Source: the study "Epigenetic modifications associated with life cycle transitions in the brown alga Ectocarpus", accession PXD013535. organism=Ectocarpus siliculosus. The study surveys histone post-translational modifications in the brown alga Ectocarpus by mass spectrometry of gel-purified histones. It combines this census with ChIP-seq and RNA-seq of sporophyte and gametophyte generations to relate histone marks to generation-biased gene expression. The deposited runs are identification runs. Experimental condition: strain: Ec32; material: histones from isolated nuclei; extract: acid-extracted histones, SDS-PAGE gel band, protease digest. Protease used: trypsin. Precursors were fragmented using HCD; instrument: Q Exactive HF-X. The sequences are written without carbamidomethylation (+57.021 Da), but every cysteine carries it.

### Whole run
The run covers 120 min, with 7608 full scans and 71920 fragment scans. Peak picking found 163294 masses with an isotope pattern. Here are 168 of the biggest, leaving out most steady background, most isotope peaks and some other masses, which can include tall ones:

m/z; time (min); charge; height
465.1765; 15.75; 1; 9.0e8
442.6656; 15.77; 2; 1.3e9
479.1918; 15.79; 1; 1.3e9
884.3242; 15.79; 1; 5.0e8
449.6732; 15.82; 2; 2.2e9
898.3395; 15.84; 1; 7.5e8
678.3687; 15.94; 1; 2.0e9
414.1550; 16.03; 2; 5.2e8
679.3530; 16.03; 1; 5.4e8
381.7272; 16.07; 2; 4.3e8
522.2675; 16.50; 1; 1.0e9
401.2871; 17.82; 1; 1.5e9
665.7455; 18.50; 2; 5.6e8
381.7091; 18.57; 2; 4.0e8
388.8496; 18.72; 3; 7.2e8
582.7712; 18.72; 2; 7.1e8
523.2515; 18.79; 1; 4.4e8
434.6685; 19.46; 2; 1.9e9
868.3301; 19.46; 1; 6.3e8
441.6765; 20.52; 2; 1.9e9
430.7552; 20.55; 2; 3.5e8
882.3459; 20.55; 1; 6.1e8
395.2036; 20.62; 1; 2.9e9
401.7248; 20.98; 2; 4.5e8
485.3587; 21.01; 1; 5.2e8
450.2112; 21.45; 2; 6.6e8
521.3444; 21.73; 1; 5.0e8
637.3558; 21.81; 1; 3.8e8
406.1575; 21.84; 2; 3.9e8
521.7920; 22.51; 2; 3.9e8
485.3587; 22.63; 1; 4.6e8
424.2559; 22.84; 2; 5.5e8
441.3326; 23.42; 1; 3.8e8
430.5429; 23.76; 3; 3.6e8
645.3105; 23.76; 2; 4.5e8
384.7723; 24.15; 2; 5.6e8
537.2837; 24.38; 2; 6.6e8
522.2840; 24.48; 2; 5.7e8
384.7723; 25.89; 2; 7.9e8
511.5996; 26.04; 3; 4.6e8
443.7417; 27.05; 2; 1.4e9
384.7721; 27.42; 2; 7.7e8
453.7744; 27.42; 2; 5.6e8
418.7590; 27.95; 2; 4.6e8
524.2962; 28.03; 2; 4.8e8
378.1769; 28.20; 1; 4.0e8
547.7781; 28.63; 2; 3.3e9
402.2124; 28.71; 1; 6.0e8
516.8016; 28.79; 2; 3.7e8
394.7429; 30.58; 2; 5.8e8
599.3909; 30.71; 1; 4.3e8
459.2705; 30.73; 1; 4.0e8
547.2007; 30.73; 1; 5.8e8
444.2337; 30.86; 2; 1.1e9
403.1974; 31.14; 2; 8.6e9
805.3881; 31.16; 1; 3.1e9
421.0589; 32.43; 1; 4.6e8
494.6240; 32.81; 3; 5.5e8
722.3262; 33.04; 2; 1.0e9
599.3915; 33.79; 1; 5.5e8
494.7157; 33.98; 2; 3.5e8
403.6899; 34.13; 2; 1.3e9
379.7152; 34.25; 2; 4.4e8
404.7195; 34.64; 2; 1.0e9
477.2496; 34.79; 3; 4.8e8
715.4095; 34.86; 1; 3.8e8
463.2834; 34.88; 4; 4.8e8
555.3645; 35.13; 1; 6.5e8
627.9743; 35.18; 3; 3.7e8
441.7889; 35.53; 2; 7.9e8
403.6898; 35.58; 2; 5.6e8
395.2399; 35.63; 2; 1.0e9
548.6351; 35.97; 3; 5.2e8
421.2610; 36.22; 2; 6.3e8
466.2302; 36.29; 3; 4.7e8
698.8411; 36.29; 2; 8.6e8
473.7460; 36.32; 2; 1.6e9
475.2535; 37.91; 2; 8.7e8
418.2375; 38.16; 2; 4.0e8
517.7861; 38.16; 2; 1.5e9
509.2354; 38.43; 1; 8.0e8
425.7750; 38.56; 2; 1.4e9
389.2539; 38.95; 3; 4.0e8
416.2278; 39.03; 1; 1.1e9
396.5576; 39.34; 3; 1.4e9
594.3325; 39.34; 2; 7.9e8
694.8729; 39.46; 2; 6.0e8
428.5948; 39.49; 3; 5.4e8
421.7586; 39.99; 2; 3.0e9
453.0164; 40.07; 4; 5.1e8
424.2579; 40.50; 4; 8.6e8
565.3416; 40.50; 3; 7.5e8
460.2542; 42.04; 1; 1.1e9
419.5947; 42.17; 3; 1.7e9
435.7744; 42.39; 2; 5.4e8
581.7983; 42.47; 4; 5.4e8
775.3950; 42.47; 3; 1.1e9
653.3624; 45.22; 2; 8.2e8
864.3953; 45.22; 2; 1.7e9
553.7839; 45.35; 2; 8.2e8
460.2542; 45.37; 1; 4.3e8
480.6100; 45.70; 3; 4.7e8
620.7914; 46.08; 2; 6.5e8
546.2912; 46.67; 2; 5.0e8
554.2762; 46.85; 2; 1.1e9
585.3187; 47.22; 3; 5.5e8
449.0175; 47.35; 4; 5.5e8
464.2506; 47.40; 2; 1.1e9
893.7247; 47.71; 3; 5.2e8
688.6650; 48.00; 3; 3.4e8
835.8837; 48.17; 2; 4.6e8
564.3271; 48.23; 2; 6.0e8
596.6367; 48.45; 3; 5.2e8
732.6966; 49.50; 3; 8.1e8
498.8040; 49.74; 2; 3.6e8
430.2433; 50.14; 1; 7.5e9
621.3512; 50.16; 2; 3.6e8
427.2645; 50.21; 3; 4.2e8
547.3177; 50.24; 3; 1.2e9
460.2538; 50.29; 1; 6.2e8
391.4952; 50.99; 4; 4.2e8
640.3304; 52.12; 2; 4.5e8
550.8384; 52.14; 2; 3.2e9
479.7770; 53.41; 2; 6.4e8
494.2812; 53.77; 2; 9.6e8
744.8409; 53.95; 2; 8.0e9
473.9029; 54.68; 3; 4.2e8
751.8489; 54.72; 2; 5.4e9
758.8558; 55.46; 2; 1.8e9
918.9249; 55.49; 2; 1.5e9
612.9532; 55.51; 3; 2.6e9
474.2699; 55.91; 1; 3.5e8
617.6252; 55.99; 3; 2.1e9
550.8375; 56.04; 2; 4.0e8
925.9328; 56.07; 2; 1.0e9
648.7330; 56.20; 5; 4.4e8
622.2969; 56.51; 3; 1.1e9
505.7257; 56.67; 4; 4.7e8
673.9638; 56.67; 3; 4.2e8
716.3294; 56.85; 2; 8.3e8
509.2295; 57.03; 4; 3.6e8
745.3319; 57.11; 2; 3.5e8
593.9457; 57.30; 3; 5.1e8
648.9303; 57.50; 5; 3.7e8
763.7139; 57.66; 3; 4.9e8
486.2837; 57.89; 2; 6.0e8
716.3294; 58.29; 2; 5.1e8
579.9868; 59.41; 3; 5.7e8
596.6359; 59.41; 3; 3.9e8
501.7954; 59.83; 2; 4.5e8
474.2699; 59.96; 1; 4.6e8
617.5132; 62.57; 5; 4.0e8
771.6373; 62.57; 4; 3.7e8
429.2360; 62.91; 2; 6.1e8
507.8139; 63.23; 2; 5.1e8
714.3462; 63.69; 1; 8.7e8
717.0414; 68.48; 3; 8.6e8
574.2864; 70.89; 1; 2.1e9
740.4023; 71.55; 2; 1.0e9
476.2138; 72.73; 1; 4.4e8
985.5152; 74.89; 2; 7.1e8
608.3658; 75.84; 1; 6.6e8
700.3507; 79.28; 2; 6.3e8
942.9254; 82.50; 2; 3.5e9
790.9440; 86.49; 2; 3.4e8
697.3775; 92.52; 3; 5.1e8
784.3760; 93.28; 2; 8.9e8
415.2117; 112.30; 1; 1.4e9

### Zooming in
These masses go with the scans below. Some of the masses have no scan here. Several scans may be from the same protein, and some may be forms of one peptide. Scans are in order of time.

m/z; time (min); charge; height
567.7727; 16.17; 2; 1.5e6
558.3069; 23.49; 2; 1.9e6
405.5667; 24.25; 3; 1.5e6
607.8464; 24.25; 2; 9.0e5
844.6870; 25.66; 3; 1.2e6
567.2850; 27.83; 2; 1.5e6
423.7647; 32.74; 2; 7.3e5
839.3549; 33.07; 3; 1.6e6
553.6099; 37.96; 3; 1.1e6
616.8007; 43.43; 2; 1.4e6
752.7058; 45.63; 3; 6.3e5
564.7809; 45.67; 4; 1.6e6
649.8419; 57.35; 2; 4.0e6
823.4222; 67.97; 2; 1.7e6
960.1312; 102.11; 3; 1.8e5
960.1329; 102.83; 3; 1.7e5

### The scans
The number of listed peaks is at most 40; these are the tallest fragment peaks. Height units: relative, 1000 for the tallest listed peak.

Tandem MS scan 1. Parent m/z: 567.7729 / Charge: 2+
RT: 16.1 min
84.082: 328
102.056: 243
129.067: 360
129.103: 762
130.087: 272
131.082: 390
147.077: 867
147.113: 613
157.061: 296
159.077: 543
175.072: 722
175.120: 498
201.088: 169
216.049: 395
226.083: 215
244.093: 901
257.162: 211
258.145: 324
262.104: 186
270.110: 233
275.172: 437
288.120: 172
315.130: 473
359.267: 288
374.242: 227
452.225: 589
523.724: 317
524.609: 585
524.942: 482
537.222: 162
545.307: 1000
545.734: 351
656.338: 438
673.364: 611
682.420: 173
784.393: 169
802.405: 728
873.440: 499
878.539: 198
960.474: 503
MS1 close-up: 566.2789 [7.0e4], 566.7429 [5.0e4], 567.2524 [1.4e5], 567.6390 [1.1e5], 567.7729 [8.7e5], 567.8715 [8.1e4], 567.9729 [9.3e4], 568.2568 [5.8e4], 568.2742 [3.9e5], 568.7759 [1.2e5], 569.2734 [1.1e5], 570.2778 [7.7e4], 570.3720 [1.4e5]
Explained peaks: 84.082 = immonium K-NH3, 102.056 = immonium E, 129.103 = y1-H2O, 130.087 = y1-NH3, 131.082 = SA-CO internal, 147.077 = a2, 147.113 = y1, 157.061 = b2-H2O, 159.077 = SA internal, 175.072 = b2, 201.088 = AE internal, 244.093 = b3-H2O, 257.162 = y2-H2O, 258.145 = y2-NH3, 262.104 = b3, 270.110 = SAE-H2O internal, 275.172 = y2, 288.120 = SAE internal, 315.130 = b4-H2O, 374.242 = y3, 545.307 = y5, 656.338 = y6-NH3, 673.364 = y6, 784.393 = y7-H2O, 802.405 = y7, 873.440 = y8, 960.474 = y9
Best hit: SSSAEQGNVQK 0.99
From: 30S ribosomal protein S1 (Esi_0038_0064, D8LLY2)

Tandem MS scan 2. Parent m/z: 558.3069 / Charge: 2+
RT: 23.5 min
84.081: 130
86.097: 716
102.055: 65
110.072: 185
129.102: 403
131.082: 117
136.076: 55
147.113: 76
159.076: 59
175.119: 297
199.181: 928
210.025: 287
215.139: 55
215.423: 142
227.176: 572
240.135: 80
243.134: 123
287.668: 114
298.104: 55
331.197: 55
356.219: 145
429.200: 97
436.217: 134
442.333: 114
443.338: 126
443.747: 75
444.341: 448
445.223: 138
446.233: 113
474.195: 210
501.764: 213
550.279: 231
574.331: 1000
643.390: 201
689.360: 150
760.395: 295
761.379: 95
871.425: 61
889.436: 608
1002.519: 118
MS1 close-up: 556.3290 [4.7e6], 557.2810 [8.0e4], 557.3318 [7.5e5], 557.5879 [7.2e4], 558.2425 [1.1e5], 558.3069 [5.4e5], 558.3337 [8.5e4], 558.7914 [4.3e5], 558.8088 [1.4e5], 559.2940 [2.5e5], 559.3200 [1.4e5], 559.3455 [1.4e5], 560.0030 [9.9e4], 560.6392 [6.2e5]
Explained peaks: 84.081 = immonium K-NH3, 86.097 = immonium L/I, 102.055 = immonium E, 129.102 = y1-H2O, 147.113 = y1, 199.181 = a2, 215.139 = LE-CO internal, 227.176 = b2, 243.134 = LE internal, 287.668 = y5^2, 356.219 = b3, 429.200 = LEAD internal, 436.217 = y8-H2O^2, 445.223 = y8^2, 501.764 = y9^2, 574.331 = y5, 689.360 = y6, 760.395 = y7, 871.425 = y8-H2O, 889.436 = y8, 1002.519 = y9
Best hit: ILEADPSSRK 0.99
From: 30S ribosomal protein S1 (Esi_0038_0064, D8LLY2)

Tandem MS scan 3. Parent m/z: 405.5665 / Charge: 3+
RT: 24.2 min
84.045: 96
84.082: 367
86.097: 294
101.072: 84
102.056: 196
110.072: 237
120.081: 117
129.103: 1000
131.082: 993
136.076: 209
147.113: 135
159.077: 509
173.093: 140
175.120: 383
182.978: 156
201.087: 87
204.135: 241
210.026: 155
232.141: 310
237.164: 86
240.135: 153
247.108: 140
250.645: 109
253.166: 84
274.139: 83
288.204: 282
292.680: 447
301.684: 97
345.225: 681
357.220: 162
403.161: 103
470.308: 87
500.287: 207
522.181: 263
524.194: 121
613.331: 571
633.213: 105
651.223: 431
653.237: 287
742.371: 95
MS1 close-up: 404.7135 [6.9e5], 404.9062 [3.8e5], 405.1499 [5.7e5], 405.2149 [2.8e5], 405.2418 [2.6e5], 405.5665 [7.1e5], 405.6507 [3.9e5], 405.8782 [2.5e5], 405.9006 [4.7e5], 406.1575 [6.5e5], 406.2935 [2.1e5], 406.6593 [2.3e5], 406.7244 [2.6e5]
Explained peaks: 84.045 = immonium E-H2O, 84.082 = immonium K-NH3, 86.097 = immonium L/I, 102.056 = immonium E, 175.120 = y1, 232.141 = y2, 237.164 = y4^2, 253.166 = b2-NH3, 292.680 = y5-H2O^2, 301.684 = y5^2, 345.225 = y3, 613.331 = b5, 742.371 = b6
Best hit: IREVDEKLGR 0.99
From: 30S ribosomal protein S1 (Esi_0038_0064, D8LLY2)

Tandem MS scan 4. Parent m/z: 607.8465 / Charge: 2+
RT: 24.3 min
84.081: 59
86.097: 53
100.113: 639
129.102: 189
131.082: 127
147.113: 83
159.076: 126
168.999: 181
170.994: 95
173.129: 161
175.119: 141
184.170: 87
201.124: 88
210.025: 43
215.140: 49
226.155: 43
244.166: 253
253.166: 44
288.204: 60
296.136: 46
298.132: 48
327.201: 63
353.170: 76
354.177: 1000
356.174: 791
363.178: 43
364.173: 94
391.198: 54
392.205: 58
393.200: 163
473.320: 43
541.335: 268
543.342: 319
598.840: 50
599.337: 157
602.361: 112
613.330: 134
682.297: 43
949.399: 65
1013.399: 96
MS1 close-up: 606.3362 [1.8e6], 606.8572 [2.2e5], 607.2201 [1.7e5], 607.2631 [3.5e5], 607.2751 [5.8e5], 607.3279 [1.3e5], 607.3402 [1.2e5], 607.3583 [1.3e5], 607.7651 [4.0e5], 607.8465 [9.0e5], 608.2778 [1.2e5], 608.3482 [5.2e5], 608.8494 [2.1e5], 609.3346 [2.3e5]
Explained peaks: 84.081 = immonium K-NH3, 86.097 = immonium L/I, 175.119 = y1, 253.166 = b2-NH3, 363.178 = b6-NH3^2, 473.320 = y4, 598.840 = precursor-H2O^2, 599.337 = precursor-NH3^2, 602.361 = y5, 613.330 = b5
Best hit: IREVDEKLGR 0.90
From: 30S ribosomal protein S1 (Esi_0038_0064, D8LLY2)

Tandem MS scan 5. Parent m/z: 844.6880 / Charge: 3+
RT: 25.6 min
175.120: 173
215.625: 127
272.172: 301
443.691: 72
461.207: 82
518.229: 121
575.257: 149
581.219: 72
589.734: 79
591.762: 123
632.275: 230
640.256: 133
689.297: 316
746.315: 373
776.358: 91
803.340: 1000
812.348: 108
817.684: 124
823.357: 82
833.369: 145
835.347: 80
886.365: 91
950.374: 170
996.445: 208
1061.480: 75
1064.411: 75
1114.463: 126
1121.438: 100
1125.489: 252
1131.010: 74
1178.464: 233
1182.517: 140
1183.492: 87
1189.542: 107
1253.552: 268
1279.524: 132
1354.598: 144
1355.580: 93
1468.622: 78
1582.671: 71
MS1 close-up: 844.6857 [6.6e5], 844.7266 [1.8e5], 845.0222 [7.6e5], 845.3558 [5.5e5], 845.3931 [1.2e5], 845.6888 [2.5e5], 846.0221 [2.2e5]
Explained peaks: 175.120 = y1, 461.207 = y4, 518.229 = y5, 575.257 = y6, 581.219 = y14-NH3^2, 589.734 = y14^2, 591.762 = b10^2, 632.275 = y7, 640.256 = y15^2, 689.297 = y8, 746.315 = y9, 776.358 = b6, 803.340 = y10, 823.357 = precursor-CH4SO^3, 833.369 = b7, 950.374 = y11, 996.445 = b8, 1064.411 = y12, 1114.463 = y14-CH4SO, 1121.438 = y13, 1125.489 = b9, 1178.464 = y14, 1182.517 = b10, 1189.542 = b11-CH4SO, 1253.552 = b11, 1279.524 = y15, 1354.598 = b12, 1468.622 = b14, 1582.671 = b15
Best hit: LTM[Oxidation]REEGYEGATGGNM[Oxidation]GGGGGGGNDR 0.99
From: 30S ribosomal protein S1 (Esi_0038_0064, D8LLY2)

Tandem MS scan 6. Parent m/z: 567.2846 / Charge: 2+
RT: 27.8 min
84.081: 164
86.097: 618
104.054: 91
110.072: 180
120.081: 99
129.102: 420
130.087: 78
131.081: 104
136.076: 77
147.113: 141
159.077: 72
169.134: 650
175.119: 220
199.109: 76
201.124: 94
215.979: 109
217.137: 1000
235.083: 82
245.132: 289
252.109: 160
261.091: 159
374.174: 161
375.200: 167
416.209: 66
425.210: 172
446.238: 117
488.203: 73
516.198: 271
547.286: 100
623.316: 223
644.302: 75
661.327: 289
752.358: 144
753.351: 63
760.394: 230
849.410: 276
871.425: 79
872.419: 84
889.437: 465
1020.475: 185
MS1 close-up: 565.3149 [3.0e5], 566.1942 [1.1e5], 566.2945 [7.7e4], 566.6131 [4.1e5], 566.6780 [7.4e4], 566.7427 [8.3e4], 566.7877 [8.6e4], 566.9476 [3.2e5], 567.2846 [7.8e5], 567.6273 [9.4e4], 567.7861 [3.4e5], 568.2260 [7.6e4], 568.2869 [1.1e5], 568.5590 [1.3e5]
Explained peaks: 84.081 = immonium K-NH3, 86.097 = immonium L/I, 104.054 = immonium M, 129.102 = y1-H2O, 130.087 = y1-NH3, 147.113 = y1, 217.137 = a2, 245.132 = b2, 261.091 = ME internal, 374.174 = b3, 375.200 = y3, 446.238 = y4, 547.286 = y5, 644.302 = y6-NH3, 661.327 = y6, 760.394 = y7, 871.425 = y8-H2O, 872.419 = y8-NH3, 889.437 = y8, 1020.475 = y9
Best hit: IMEVNTANNK 0.99
From: 30S ribosomal protein S1 (Esi_0038_0064, D8LLY2)

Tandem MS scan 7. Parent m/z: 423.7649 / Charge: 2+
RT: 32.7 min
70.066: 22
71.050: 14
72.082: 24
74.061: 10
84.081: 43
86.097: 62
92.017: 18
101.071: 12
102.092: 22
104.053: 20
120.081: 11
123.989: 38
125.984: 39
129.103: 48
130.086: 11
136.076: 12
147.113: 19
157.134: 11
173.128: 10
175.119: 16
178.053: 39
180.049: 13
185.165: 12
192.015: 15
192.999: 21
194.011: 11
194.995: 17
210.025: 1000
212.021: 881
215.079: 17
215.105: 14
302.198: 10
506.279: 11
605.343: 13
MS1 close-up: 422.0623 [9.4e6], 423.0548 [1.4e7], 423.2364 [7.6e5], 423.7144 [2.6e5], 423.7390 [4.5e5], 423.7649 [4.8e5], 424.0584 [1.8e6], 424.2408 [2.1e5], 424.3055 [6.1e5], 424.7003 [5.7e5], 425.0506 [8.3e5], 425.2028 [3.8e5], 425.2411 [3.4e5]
Explained peaks: 72.082 = immonium V, 84.081 = immonium K-NH3, 86.097 = immonium L/I, 104.053 = immonium M, 175.119 = y1, 506.279 = y4, 605.343 = y5
Best hit: KLVLSMR 0.60; else none of these 0.40
From: 30S ribosomal protein S1 (Esi_0038_0064, D8LLY2), if the peptide is right

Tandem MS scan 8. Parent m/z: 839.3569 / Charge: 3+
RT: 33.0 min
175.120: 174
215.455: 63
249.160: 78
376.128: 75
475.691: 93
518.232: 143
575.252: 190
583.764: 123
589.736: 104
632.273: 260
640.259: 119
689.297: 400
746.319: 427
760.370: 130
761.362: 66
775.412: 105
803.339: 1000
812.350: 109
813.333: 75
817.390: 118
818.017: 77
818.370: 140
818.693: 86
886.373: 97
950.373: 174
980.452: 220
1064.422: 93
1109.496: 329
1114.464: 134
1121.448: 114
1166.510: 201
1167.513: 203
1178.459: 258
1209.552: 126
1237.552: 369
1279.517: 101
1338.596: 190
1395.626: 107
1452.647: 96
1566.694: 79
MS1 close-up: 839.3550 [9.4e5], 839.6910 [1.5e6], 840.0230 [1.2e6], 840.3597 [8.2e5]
Against scan 5, this peptide measures about 15.99 Da lighter. The peaks in common include scan 5's y10, y11, y12, y13, y14, y14^2, y15 and y15^2. Shifted by that mass: scan 5's b6 to 760.370, b7 to 817.390, b8 to 980.452, b9 to 1109.496, b10 to 1166.510.
Explained peaks: 175.120 = y1, 376.128 = GGNM[Oxidation] internal, 475.691 = y11^2, 518.232 = y5, 575.252 = y6, 583.764 = b10^2, 589.736 = y14^2, 632.273 = y7, 640.259 = y15^2, 689.297 = y8, 746.319 = y9, 760.370 = b6, 803.339 = y10, 817.390 = b7, 886.373 = y11-CH4SO, 950.373 = y11, 980.452 = b8, 1064.422 = y12, 1109.496 = b9, 1114.464 = y14-CH4SO, 1121.448 = y13, 1166.510 = b10, 1167.513 = b10 M+1, 1178.459 = y14, 1209.552 = a11, 1237.552 = b11, 1279.517 = y15, 1338.596 = b12, 1395.626 = b13, 1452.647 = b14, 1566.694 = b15
Best hit: LTMREEGYEGATGGNM[Oxidation]GGGGGGGNDR 0.99
From: 30S ribosomal protein S1 (Esi_0038_0064, D8LLY2)

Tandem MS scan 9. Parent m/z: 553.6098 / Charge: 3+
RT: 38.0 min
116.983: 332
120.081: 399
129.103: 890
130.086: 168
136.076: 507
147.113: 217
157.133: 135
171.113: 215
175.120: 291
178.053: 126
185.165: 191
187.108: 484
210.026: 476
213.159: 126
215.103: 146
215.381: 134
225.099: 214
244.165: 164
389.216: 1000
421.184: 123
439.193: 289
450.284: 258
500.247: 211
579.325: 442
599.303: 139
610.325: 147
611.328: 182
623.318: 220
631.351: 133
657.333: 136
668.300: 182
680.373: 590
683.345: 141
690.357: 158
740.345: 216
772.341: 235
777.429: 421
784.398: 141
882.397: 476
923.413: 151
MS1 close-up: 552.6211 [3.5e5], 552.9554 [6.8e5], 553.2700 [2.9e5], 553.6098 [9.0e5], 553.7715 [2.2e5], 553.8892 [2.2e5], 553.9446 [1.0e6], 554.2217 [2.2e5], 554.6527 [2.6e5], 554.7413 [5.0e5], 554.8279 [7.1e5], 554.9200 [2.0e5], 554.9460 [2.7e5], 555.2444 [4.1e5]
Explained peaks: 120.081 = immonium F, 129.103 = y1-H2O, 130.086 = y1-NH3, 147.113 = y1, 187.108 = a2, 215.103 = b2, 225.099 = SH internal, 389.216 = y6^2, 421.184 = b4-H2O, 439.193 = b4, 450.284 = y3, 579.325 = y4, 623.318 = b6, 680.373 = y5, 777.429 = y6, 882.397 = b9
Best hit: DVSHLAGSDPTEFRK 0.99
From: 30S ribosomal protein S1 (Esi_0038_0064, D8LLY2)

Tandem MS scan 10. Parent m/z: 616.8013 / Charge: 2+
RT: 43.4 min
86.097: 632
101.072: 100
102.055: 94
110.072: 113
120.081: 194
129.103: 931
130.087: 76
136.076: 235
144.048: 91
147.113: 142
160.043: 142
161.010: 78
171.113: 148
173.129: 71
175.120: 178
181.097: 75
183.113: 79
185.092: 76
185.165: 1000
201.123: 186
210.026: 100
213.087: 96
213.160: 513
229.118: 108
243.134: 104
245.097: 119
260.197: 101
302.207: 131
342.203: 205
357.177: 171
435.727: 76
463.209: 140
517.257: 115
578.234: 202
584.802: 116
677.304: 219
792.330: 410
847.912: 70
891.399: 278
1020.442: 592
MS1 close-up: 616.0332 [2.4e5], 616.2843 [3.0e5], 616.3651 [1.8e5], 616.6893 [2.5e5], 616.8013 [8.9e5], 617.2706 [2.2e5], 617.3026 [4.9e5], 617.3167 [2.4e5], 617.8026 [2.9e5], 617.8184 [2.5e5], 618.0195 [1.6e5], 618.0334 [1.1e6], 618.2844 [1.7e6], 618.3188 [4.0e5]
Explained peaks: 86.097 = immonium L/I, 102.055 = immonium E, 185.165 = a2, 201.123 = EV-CO internal, 213.160 = b2, 229.118 = EV internal, 243.134 = IE internal, 342.203 = b3, 463.209 = y3, 578.234 = y4, 677.304 = y5, 792.330 = y6, 891.399 = y7, 1020.442 = y8
Best hit: VIEVDVDNCR[Methyl] 0.98
From: 30S ribosomal protein S1 (Esi_0038_0064, D8LLY2)

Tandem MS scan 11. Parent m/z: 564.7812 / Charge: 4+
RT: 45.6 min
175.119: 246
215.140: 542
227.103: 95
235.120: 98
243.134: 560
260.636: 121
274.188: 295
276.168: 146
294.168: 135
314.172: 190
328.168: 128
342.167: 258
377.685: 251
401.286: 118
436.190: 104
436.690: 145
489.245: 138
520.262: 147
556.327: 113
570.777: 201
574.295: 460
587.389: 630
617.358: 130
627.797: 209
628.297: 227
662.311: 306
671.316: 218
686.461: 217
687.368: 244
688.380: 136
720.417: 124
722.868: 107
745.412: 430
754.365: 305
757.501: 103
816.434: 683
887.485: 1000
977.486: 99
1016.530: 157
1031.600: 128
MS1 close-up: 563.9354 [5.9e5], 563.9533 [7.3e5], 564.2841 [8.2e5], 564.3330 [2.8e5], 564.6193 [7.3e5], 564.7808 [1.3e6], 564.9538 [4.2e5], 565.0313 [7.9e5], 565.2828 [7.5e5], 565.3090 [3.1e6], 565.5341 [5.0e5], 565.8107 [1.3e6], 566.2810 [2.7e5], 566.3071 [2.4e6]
Explained peaks: 175.119 = y1, 235.120 = b2, 274.188 = y2, 489.245 = b9^2, 570.777 = b10^2, 574.295 = y5, 627.797 = b11^2, 628.297 = b11^2 M+1, 662.311 = b12-H2O^2, 671.316 = b12^2, 977.486 = b9
Best hit: PHGERVDSVYNSVEIGQDVR 0.99
From: 30S ribosomal protein S1 (Esi_0038_0064, D8LLY2)

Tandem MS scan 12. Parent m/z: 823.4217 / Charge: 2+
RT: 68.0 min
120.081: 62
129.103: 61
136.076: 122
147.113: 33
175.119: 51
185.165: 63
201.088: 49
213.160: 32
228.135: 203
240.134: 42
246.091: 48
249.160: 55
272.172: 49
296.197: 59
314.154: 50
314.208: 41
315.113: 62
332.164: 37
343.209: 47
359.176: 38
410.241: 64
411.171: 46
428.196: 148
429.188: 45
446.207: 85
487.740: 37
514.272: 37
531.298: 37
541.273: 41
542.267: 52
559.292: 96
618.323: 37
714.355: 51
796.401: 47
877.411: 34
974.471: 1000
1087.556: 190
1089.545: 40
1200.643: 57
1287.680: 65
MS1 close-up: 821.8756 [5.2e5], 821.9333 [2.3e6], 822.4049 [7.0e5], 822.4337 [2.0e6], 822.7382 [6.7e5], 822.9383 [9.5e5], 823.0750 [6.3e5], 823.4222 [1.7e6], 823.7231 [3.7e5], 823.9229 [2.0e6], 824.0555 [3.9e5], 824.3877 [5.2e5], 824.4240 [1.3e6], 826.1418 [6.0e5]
Explained peaks: 136.076 = immonium Y, 175.119 = y1, 201.088 = EA internal, 228.135 = b2, 246.091 = NM internal, 272.172 = y2, 296.197 = SLL-H2O internal, 314.154 = MSL-H2O internal, 314.208 = SLL internal, 332.164 = MSL internal, 343.209 = y3, 359.176 = b3, 428.196 = b4-H2O, 446.207 = b4, 487.740 = y9^2, 531.298 = a5, 542.267 = b5-NH3, 559.292 = b5, 714.355 = y7, 877.411 = y8, 974.471 = y9, 1087.556 = y10, 1200.643 = y11, 1287.680 = y12
Best hit: INMSLLPYGQGEAPR 0.99
From: 30S ribosomal protein S1 (Esi_0038_0064, D8LLY2)

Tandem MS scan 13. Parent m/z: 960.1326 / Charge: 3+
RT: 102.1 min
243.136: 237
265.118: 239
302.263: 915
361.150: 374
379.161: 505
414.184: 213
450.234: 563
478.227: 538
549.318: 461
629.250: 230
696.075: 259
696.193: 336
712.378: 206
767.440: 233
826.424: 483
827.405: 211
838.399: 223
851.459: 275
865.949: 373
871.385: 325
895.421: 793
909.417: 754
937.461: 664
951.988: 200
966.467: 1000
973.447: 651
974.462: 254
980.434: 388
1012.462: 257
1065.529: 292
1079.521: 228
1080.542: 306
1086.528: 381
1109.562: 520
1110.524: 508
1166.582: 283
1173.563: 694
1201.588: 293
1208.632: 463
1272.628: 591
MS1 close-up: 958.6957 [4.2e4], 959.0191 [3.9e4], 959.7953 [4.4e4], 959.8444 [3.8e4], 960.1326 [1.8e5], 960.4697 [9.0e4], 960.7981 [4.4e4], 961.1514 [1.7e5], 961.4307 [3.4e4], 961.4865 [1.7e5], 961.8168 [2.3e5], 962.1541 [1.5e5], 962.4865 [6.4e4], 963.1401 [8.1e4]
Explained peaks: 265.118 = b2, 361.150 = b3-H2O, 379.161 = b3, 450.234 = a4, 478.227 = b4, 549.318 = y5, 629.250 = PSEEW internal, 712.378 = y6, 826.424 = y7, 973.447 = y8, 1086.528 = y9, 1173.563 = y10, 1208.632 = y11-CH4SO, 1272.628 = y11
Best hit: YTNVPSEEWLEGTVVSIM[Oxidation]NYGAFVR at M+1 0.90
From: 30S ribosomal protein S1 (Esi_0038_0064, D8LLY2)

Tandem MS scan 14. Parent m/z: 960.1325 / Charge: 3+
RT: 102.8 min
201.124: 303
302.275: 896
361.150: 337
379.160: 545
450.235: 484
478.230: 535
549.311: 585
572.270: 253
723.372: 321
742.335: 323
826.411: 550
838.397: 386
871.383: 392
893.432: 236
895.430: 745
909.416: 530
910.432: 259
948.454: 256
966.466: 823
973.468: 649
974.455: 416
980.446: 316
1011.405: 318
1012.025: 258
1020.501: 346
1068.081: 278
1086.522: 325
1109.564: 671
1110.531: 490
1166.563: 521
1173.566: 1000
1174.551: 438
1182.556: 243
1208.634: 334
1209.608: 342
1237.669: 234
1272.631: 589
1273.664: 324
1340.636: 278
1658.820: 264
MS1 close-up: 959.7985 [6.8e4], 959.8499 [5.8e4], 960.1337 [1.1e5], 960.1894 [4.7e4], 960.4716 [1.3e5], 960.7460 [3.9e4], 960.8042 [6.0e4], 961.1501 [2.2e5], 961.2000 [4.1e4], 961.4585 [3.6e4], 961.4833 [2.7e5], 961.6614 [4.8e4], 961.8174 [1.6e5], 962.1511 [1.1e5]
Explained peaks: 361.150 = b3-H2O, 379.160 = b3, 450.235 = a4, 478.230 = b4, 549.311 = y5, 742.335 = PSEEWL internal, 826.411 = y7, 973.468 = y8, 1086.522 = y9, 1109.564 = y10-CH4SO, 1173.566 = y10, 1208.634 = y11-CH4SO, 1272.631 = y11, 1658.820 = y15
Best hit: YTNVPSEEWLEGTVVSIM[Oxidation]NYGAFVR at M+1 0.90
From: 30S ribosomal protein S1 (Esi_0038_0064, D8LLY2)

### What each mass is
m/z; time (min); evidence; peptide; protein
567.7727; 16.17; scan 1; SSSAEQGNVQK; 30S ribosomal protein S1 (D8LLY2)
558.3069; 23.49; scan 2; ILEADPSSRK; 30S ribosomal protein S1 (D8LLY2)
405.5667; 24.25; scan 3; IREVDEKLGR; 30S ribosomal protein S1 (D8LLY2)
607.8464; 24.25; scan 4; IREVDEKLGR; 30S ribosomal protein S1 (D8LLY2)
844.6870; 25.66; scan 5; LTM[Oxidation]REEGYEGATGGNM[Oxidation]GGGGGGGNDR; 30S ribosomal protein S1 (D8LLY2)
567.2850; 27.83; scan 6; IMEVNTANNK; 30S ribosomal protein S1 (D8LLY2)
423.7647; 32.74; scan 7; KLVLSMR (uncertain); 30S ribosomal protein S1 (D8LLY2), if the peptide is right
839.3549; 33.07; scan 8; LTMREEGYEGATGGNM[Oxidation]GGGGGGGNDR; 30S ribosomal protein S1 (D8LLY2)
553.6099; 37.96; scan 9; DVSHLAGSDPTEFRK; 30S ribosomal protein S1 (D8LLY2)
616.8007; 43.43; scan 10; VIEVDVDNCR[Methyl]; 30S ribosomal protein S1 (D8LLY2)
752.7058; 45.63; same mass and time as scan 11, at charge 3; PHGERVDSVYNSVEIGQDVR; 30S ribosomal protein S1 (D8LLY2)
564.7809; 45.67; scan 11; PHGERVDSVYNSVEIGQDVR; 30S ribosomal protein S1 (D8LLY2)
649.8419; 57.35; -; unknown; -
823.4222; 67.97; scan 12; INMSLLPYGQGEAPR; 30S ribosomal protein S1 (D8LLY2)
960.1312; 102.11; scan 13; YTNVPSEEWLEGTVVSIM[Oxidation]NYGAFVR at M+1; 30S ribosomal protein S1 (D8LLY2)
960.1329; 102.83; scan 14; YTNVPSEEWLEGTVVSIM[Oxidation]NYGAFVR at M+1; 30S ribosomal protein S1 (D8LLY2)

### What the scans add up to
- Scans 1, 2, 3, 4, 5, 6, 8, 9, 10, 11, 12, 13 and 14: 10 peptides of 30S ribosomal protein S1 (Esi_0038_0064, D8LLY2). These scans cover residues 195-205, 271-295, 304-318, 370-379, 396-420, 436-455, 458-467, 470-495 and 567-576 of its 749 residues. Scan 7 may belong here too.